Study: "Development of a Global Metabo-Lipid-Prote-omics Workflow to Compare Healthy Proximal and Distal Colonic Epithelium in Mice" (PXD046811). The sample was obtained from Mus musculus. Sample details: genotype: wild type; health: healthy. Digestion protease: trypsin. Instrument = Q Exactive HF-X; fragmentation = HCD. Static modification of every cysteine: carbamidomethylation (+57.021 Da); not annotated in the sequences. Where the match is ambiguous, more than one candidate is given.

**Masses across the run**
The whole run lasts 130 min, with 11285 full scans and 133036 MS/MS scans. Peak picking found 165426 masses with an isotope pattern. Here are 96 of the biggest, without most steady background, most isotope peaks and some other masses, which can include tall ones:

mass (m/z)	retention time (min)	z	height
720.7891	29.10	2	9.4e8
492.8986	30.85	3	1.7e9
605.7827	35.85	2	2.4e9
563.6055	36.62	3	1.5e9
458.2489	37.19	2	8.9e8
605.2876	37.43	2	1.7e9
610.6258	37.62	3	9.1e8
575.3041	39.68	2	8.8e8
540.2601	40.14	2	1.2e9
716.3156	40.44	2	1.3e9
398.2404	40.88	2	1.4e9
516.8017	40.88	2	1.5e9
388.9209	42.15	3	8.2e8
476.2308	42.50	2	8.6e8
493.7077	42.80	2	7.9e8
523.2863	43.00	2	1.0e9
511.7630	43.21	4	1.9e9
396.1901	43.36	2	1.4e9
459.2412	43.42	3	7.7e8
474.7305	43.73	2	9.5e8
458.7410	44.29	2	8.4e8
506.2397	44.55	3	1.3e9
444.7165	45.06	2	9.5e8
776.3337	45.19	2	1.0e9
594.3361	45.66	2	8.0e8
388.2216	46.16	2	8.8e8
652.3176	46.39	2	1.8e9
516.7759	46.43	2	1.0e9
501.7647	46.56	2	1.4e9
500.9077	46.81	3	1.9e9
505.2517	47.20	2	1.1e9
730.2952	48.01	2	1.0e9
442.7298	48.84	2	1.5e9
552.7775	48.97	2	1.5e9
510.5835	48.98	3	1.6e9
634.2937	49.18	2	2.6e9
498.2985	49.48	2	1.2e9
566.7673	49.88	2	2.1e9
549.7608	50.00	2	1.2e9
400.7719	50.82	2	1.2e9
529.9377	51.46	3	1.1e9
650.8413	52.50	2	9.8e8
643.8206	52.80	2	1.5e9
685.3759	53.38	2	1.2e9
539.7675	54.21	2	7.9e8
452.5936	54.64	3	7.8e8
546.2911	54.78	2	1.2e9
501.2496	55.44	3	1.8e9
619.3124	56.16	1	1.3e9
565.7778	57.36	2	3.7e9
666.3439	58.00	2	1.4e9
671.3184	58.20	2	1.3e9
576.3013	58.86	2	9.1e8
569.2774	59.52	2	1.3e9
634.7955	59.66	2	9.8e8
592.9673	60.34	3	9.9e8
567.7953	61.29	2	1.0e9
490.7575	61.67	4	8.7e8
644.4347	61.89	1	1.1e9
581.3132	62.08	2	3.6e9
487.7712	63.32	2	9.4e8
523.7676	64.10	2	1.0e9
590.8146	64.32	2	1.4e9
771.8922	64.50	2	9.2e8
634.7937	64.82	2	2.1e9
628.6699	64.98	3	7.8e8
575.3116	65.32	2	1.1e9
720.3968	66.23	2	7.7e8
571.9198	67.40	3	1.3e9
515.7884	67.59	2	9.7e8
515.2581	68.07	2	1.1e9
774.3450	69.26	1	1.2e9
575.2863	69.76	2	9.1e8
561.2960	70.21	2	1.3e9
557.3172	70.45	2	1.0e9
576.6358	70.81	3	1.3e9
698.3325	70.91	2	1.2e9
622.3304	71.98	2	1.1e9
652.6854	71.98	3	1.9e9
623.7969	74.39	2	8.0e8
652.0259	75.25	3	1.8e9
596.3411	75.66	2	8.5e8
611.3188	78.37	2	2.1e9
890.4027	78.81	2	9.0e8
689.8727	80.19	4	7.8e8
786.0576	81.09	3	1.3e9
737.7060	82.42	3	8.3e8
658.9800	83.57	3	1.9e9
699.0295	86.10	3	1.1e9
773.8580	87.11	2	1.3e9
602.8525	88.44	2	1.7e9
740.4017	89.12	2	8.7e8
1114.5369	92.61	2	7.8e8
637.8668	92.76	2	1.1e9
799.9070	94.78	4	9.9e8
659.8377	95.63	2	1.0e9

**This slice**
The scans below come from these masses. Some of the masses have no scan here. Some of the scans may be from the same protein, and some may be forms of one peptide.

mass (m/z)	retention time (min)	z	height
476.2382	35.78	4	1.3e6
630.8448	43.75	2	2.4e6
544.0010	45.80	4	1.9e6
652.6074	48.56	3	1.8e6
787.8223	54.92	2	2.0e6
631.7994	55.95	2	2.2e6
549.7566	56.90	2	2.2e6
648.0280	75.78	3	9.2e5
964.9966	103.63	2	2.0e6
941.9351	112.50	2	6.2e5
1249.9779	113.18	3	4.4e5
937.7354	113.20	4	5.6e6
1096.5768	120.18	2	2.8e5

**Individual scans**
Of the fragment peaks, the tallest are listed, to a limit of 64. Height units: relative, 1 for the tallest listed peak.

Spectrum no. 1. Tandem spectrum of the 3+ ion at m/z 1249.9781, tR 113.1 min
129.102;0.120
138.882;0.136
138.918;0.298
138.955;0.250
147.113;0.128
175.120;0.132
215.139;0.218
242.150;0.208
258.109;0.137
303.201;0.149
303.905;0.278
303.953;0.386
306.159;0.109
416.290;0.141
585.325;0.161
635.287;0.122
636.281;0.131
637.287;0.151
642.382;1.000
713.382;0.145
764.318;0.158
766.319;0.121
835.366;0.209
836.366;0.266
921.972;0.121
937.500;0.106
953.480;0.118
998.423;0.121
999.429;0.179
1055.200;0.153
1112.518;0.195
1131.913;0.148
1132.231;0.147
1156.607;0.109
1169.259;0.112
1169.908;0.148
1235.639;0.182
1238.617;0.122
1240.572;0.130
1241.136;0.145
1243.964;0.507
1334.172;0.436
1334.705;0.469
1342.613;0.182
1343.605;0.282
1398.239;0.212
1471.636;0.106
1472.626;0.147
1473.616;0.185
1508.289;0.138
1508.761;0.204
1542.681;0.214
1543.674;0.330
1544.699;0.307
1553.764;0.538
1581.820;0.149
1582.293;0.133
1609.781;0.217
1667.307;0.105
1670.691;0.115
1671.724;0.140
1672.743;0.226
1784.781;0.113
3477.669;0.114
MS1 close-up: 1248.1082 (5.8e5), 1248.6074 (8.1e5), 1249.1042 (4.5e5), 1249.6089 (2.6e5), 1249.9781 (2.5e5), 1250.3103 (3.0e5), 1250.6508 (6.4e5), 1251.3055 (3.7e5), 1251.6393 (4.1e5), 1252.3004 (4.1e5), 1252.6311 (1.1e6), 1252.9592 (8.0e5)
Candidate: ELLTEFGYKGEETPVIVGSALCALEQRDPELGVK, 0.90
Peaks accounted for: 129.102 is y1-H2O, 147.113 is y1, 215.139 is a2, 303.201 is y3, 416.290 is y4, 642.382 is y6, 921.972 is y17++, 953.480 is b8, 1241.136 is y23++, 1243.964 is p-H2O+++, 1334.172 is y25++, 1398.239 is y26++, 1508.289 is y28++, 1553.764 is b28++, 1581.820 is y29++

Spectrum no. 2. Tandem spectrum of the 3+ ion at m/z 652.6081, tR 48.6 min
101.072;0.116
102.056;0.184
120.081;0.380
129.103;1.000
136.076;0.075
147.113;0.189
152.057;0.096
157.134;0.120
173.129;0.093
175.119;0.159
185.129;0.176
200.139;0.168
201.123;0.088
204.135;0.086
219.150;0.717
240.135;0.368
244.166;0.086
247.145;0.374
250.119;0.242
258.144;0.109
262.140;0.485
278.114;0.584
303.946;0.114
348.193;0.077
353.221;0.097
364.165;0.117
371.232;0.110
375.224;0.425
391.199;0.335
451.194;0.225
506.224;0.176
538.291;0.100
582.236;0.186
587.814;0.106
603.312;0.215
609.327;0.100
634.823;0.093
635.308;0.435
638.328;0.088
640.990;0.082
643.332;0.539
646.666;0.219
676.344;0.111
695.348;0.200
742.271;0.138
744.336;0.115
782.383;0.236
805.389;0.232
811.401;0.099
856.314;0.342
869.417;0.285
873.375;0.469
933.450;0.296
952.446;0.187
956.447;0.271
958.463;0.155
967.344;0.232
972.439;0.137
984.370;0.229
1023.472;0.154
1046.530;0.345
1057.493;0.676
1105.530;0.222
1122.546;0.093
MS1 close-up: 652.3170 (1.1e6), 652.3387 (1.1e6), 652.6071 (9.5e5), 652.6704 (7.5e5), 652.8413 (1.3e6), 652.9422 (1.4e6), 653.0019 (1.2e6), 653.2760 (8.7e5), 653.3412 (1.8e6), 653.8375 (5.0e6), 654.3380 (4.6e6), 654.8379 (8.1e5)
Candidate: KWAEDNEVQNCMSCGK, 0.99
Peaks accounted for: 101.072 is imm(Q), 102.056 is imm(E), 129.103 is y1-H2O, 147.113 is y1, 204.135 is y2, 364.165 is y3, 451.194 is y4, 582.236 is y5, 742.271 is y6, 744.336 is b6, 856.314 is y7, 873.375 is b7, 967.344 is y8-NH3, 972.439 is b8, 984.370 is y8
Probable second peptide in the scan: FVTSSSGSYGGVR, 2+, precursor 652.32. Ions: 175.119 is y1, 247.145 is b2, 348.193 is b3, 638.328 is y6, 695.348 is y7, 782.383 is y8, 869.417 is y9, 956.447 is y10, 1057.493 is y11

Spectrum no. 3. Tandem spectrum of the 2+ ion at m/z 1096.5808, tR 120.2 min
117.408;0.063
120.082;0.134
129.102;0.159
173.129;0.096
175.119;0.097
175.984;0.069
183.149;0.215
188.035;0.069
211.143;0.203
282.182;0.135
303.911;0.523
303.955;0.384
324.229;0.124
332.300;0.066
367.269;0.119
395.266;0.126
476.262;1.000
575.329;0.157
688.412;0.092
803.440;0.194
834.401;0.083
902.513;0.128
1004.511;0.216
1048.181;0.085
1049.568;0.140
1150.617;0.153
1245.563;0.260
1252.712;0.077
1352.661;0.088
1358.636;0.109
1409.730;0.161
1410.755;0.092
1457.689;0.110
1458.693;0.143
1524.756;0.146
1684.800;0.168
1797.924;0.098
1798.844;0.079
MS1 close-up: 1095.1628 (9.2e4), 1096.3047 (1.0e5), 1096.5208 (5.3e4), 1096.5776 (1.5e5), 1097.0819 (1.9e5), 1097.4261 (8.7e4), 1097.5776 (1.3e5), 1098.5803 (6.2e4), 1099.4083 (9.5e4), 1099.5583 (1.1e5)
Candidate: LAPILCDGTTTFVDLVPGFR, 0.99
Peaks accounted for: 120.082 is imm(F), 175.119 is y1, 183.149 is int(PI-CO), 211.143 is int(PI), 282.182 is b3, 324.229 is int(PIL), 367.269 is a4, 395.266 is b4, 476.262 is y4, 575.329 is y5, 688.412 is y6, 803.440 is y7, 834.401 is y15-NH3++, 902.513 is y8, 1004.511 is y18++, 1049.568 is y9, 1150.617 is y10, 1409.730 is y13, 1524.756 is y14, 1684.800 is y15

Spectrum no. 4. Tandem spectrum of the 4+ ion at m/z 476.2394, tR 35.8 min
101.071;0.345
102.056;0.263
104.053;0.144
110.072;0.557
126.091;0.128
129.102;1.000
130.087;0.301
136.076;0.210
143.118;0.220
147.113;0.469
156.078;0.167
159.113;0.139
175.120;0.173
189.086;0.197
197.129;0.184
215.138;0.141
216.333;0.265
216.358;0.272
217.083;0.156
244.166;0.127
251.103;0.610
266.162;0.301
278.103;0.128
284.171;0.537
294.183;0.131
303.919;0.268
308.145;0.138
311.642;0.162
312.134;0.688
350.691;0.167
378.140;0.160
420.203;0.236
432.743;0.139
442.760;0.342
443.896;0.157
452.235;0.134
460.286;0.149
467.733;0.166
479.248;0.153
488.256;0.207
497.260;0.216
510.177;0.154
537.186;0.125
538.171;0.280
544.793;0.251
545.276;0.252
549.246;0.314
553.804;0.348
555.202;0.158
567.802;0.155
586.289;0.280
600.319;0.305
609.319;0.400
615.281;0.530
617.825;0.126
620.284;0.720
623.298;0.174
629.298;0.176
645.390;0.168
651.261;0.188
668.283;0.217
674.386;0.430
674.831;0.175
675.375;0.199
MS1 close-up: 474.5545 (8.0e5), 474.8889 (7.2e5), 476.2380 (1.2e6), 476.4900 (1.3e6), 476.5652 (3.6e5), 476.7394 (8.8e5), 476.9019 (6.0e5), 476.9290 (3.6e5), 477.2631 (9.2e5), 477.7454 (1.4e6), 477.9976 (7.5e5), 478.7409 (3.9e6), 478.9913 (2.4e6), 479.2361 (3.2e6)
Candidate: QEHCIQLESHLKDHK, 0.99
Peaks accounted for: 101.071 is a1, 102.056 is imm(E), 110.072 is imm(H), 129.102 is y1-H2O, 130.087 is y1-NH3, 147.113 is y1, 266.162 is y2-H2O, 278.103 is b4++, 284.171 is y2, 378.140 is b3-NH3, 432.743 is y7++, 488.256 is y8-H2O++, 497.260 is y8++, 537.186 is b4-H2O, 538.171 is b4-NH3, 544.793 is y9-H2O++, 553.804 is y9++, 555.202 is b4, 609.319 is y10-NH3++, 617.825 is y10++, 651.261 is b5-NH3, 668.283 is b5

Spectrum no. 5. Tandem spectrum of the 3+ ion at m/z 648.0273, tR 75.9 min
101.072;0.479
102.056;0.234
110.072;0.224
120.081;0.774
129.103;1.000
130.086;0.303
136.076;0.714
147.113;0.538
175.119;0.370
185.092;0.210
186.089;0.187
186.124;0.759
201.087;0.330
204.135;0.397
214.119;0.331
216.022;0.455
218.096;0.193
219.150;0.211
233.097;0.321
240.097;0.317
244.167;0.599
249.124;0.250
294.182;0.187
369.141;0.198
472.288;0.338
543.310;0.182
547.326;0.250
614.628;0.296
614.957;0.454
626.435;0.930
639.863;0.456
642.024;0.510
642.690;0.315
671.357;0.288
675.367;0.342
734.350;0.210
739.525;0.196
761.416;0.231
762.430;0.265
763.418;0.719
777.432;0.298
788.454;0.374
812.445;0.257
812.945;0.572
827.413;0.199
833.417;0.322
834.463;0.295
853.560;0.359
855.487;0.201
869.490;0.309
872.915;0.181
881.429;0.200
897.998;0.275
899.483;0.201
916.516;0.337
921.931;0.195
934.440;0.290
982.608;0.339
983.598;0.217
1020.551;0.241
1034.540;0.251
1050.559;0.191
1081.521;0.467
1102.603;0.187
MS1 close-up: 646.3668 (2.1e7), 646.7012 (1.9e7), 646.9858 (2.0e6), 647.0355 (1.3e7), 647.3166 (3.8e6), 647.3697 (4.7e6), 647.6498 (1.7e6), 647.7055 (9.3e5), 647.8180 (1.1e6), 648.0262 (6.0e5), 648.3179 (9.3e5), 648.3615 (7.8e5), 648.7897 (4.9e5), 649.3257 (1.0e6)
Candidate: QQELNKVSVQLDQLTAK, 0.90
Peaks accounted for: 101.072 is a1, 102.056 is imm(E), 129.103 is y1-H2O, 130.086 is y1-NH3, 147.113 is y1, 240.097 is b2-NH3, 369.141 is b3-NH3, 543.310 is y5-NH3, 642.024 is p-H2O+++, 675.367 is y6, 788.454 is y7, 812.445 is b14++, 834.463 is y15-H2O++, 899.483 is y8-NH3, 916.516 is y8, 1102.603 is y10

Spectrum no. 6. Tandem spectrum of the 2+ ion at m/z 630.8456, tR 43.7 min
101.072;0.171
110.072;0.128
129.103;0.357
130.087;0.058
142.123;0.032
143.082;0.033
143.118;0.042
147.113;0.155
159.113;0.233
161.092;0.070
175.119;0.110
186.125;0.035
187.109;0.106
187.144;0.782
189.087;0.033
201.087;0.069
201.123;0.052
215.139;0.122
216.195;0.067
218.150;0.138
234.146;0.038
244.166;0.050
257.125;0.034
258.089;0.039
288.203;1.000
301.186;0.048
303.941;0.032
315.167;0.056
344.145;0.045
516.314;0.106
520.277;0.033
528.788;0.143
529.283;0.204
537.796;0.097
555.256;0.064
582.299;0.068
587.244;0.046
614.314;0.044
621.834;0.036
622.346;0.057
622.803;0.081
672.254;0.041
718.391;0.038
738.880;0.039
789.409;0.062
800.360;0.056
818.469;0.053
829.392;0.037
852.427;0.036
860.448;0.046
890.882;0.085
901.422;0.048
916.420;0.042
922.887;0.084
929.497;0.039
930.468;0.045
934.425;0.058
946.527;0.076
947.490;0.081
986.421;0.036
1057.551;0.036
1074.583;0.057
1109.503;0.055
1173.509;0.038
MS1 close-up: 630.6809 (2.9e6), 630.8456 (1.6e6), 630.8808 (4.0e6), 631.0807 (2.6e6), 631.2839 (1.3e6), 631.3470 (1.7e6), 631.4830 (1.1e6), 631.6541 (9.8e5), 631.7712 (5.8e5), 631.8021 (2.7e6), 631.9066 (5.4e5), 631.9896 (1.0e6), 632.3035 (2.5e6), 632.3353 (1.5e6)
Candidate: SVQQEKETIAK, 0.99
Peaks accounted for: 101.072 is imm(Q), 129.103 is y1-H2O, 130.087 is y1-NH3, 147.113 is y1, 159.113 is a2, 187.109 is b2, 201.123 is y2-NH3, 218.150 is y2, 315.167 is b3, 528.788 is y9-H2O++, 529.283 is y9-NH3++, 537.796 is y9++, 621.834 is p-H2O++, 818.469 is y7, 929.497 is y8-NH3, 930.468 is b8, 946.527 is y8, 1057.551 is y9-NH3, 1074.583 is y9

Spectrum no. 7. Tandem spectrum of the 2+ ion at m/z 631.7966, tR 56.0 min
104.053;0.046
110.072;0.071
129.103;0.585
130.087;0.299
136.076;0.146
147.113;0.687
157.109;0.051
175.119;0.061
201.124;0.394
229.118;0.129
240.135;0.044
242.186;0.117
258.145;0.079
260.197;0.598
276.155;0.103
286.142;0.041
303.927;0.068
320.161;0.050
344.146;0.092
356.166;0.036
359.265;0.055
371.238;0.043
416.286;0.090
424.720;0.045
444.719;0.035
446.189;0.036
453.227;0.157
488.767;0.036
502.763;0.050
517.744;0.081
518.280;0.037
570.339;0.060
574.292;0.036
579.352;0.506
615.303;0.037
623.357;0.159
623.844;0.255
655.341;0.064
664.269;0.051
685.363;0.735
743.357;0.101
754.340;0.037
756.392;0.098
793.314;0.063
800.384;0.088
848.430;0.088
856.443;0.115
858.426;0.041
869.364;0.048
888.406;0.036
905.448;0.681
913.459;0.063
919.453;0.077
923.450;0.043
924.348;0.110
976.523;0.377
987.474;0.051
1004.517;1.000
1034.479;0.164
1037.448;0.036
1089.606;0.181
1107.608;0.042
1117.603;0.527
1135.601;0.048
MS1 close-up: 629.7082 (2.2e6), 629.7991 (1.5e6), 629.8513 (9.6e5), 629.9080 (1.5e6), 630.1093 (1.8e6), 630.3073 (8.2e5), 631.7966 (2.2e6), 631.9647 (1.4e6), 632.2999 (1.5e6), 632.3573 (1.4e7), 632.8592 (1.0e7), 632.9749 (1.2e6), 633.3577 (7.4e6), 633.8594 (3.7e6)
Candidate: DLDYTHLEEK, 0.99
Peaks accounted for: 110.072 is imm(H), 129.103 is y1-H2O, 130.087 is y1-NH3, 136.076 is imm(Y), 147.113 is y1, 201.124 is a2, 229.118 is b2, 258.145 is y2-H2O, 276.155 is y2, 344.146 is b3, 517.744 is y8++, 518.280 is y4, 655.341 is y5, 756.392 is y6, 919.453 is y7, 1034.479 is y8
Probable second peptide in the scan: KLEEDQIIMEDQNCK, 3+, precursor 631.63. Ions: 242.186 is b2, 615.303 is b5, 664.269 is y5, 743.357 is b6, 793.314 is y6, 856.443 is b7

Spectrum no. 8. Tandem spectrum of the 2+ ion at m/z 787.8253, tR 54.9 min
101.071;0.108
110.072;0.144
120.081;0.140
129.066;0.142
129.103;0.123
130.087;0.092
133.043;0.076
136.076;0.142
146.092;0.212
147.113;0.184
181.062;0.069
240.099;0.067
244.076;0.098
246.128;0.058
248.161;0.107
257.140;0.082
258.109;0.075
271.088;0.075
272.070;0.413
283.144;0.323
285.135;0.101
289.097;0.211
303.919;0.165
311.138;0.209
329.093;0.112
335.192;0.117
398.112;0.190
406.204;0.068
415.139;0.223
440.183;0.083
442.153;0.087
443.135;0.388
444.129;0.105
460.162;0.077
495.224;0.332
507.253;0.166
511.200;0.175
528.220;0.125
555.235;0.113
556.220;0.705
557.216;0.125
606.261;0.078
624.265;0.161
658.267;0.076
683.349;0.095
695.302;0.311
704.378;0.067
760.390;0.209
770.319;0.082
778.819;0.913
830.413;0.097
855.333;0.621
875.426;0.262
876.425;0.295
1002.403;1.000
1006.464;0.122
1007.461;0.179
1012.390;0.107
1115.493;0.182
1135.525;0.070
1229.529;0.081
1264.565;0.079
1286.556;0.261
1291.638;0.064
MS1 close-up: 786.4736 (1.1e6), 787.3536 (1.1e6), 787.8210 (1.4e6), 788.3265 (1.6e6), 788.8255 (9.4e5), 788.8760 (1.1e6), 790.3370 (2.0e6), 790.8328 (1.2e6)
Candidate: QCGNIFCAECSTK, 0.99
Peaks accounted for: 101.071 is a1, 120.081 is imm(F), 129.103 is y1-H2O, 130.087 is y1-NH3, 133.043 is imm(C(cam)), 147.113 is y1, 248.161 is y2, 271.088 is b2-H2O, 272.070 is b2-NH3, 289.097 is b2, 329.093 is b3-NH3, 335.192 is y3, 442.153 is b4-H2O, 443.135 is b4-NH3, 460.162 is b4, 495.224 is y4, 555.235 is b5-H2O, 556.220 is b5-NH3, 606.261 is y5-H2O, 624.265 is y5, 695.302 is y6, 778.819 is p-H2O++, 855.333 is y7, 1002.403 is y8, 1115.493 is y9, 1229.529 is y10, 1286.556 is y11

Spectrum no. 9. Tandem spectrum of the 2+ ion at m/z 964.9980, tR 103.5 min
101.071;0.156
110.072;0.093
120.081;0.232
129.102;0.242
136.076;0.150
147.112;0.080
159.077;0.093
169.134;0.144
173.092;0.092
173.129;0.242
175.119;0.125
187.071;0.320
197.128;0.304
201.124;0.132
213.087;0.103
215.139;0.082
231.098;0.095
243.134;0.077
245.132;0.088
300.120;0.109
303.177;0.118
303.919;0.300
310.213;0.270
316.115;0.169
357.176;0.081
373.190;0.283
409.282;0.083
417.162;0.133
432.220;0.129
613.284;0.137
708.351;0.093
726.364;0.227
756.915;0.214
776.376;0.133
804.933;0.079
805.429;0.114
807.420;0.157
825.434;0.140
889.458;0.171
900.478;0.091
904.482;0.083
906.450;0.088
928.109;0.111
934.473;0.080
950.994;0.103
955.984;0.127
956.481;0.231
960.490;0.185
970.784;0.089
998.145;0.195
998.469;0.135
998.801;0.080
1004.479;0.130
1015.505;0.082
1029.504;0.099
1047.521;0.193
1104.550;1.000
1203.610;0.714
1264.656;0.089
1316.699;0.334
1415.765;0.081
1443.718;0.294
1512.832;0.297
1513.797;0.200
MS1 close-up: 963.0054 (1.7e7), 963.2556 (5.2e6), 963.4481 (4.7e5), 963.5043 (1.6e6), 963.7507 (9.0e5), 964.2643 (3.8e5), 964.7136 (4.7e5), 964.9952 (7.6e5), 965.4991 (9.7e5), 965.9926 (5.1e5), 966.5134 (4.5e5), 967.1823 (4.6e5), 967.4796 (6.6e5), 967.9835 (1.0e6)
Candidate: GEETPVIVGSALCALEQR, 0.90
Peaks accounted for: 101.071 is imm(Q), 159.077 is a2, 169.134 is int(PV-CO), 175.119 is y1, 187.071 is b2, 197.128 is int(PV), 213.087 is int(ET-H2O), 215.139 is int(LE-CO), 231.098 is int(ET), 243.134 is int(LE), 303.177 is y2, 310.213 is int(PVI), 316.115 is b3, 409.282 is int(PVIV), 417.162 is b4, 432.220 is y3, 613.284 is b6, 708.351 is b7-H2O, 726.364 is b7, 756.915 is y14++, 776.376 is y6, 807.420 is b8-H2O, 825.434 is b8, 889.458 is y7, 955.984 is p-H2O++, 956.481 is p-NH3++, 960.490 is y8, 1029.504 is y9-H2O, 1047.521 is y9, 1104.550 is y10, 1203.610 is y11, 1316.699 is y12, 1415.765 is y13, 1512.832 is y14

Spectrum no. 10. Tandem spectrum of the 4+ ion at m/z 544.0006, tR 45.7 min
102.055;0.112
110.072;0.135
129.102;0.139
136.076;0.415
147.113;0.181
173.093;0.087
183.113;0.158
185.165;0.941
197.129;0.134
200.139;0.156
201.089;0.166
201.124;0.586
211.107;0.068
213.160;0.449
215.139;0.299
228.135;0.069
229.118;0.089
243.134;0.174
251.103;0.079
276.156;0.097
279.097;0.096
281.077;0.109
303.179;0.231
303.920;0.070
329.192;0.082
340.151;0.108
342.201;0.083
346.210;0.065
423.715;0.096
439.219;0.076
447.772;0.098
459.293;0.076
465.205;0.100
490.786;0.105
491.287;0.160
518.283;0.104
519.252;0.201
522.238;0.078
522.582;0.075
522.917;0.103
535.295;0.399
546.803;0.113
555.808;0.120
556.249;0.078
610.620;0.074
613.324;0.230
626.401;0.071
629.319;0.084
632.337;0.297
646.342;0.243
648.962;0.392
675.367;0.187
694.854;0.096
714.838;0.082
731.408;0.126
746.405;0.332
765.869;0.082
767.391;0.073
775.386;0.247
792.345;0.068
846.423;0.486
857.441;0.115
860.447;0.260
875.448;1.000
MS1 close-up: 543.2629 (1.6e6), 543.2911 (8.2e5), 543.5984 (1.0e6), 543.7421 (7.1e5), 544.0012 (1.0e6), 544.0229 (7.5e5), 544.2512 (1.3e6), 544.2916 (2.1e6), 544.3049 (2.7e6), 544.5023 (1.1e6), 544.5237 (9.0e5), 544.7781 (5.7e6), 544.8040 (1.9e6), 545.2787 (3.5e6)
Candidate: DLDYTHLEEKHNEESASR, 0.90
Peaks accounted for: 102.055 is imm(E), 110.072 is imm(H), 136.076 is imm(Y), 201.124 is a2, 211.107 is b2-H2O, 229.118 is b2, 465.205 is y8++, 522.582 is y13+++, 522.917 is y13+++ M+1, 610.620 is y15+++, 648.962 is y16+++, 714.838 is y12++, 792.345 is y7
Probable second peptide in the scan: VIEASEIQAK, 2+, precursor 544.30. Ions: 147.113 is y1, 213.160 is b2, 342.201 is b3, 346.210 is y3, 459.293 is y4, 675.367 is y6, 746.405 is y7, 875.448 is y8

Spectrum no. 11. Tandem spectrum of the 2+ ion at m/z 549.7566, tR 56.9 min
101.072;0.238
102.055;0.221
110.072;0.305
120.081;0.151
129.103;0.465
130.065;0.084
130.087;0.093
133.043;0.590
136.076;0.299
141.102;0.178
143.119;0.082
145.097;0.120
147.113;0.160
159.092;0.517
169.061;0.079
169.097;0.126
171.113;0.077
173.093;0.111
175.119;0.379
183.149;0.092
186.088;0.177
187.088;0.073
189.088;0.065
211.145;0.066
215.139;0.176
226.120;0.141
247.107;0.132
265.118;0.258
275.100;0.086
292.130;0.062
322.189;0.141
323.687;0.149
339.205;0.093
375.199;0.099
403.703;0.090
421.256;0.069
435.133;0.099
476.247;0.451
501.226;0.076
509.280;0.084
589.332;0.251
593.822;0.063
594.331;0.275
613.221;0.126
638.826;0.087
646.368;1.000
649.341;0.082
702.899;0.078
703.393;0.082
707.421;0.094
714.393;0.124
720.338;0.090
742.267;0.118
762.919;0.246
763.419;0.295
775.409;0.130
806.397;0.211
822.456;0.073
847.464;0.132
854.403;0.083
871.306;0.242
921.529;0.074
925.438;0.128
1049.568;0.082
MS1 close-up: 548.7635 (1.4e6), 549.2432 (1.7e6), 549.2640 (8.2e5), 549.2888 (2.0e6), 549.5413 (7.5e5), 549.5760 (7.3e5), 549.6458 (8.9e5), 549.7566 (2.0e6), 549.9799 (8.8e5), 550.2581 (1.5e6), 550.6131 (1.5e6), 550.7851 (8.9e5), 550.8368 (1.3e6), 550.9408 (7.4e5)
Candidate: EYCPQVFR, 0.98
Peaks accounted for: 101.072 is imm(Q), 102.055 is a1, 120.081 is imm(F), 133.043 is imm(C(cam)), 136.076 is imm(Y), 175.119 is y1, 265.118 is a2, 275.100 is b2-H2O, 322.189 is y2, 323.687 is y5++, 403.703 is y6++, 421.256 is y3, 435.133 is b3-H2O, 646.368 is y5, 806.397 is y6

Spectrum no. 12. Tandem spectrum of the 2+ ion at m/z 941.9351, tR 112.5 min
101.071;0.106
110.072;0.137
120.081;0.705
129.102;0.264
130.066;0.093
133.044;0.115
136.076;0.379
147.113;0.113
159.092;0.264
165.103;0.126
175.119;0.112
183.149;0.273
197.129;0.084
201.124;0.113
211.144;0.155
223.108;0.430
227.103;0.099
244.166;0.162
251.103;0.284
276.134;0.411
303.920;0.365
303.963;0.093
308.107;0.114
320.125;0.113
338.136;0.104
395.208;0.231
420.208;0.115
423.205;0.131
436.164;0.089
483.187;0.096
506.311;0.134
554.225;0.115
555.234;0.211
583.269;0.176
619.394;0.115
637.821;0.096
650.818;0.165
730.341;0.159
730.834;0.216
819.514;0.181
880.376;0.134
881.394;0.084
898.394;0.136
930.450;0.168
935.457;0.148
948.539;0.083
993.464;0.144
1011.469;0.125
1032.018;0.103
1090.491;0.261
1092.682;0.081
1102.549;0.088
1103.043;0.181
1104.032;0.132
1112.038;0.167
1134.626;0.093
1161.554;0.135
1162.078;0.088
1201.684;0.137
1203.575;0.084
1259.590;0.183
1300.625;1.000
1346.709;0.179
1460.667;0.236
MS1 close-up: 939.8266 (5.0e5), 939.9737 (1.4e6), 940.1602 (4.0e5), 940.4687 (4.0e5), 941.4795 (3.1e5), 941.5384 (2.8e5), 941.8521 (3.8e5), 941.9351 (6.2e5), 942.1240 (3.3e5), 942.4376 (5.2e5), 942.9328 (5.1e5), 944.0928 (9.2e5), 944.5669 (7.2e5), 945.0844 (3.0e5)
Candidate: AGFFCPICSLFYSGEK, 0.90
Peaks accounted for: 101.071 is a2, 120.081 is imm(F), 129.102 is y1-H2O, 133.044 is imm(C(cam)), 136.076 is imm(Y), 147.113 is y1, 276.134 is b3, 395.208 is a4, 420.208 is y4, 423.205 is b4, 583.269 is y5, 650.818 is y11++, 730.341 is y6, 730.834 is y12++, 930.450 is y8, 1090.491 is y9, 1203.575 is y10, 1300.625 is y11, 1460.667 is y12

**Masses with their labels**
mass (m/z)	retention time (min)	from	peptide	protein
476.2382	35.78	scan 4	QEHCIQLESHLKDHK	Eea1
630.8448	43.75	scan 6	SVQQEKETIAK	Atp5pb
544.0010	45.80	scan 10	DLDYTHLEEKHNEESASR	Eea1
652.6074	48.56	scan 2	KWAEDNEVQNCMSCGK	Eea1
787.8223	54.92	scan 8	QCGNIFCAECSTK	Eea1
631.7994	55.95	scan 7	DLDYTHLEEK	Eea1
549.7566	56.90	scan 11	EYCPQVFR	Pip4k2c
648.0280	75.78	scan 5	QQELNKVSVQLDQLTAK	Eea1
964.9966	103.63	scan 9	GEETPVIVGSALCALEQR	Tufm
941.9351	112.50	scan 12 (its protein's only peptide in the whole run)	AGFFCPICSLFYSGEK	Znf638 (rests on one peptide)
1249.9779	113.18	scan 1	ELLTEFGYKGEETPVIVGSALCALEQRDPELGVK	Tufm
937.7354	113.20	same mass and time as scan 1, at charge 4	ELLTEFGYKGEETPVIVGSALCALEQRDPELGVK	Tufm
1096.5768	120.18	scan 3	LAPILCDGTTTFVDLVPGFR	Zw10

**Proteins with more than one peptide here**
- Scans 1 and 9: 2 peptides of Elongation factor Tu, mitochondrial (Tufm, Q8BFR5). These scans cover residues 201-234 of its 452 residues.
- Scans 2, 4, 5, 7, 8 and 10: 6 peptides of Early endosome antigen 1 (Eea1, Q8BL66). These scans cover residues 315-332, 680-696, 701-715, 1348-1363 and 1376-1388 of its 1411 residues.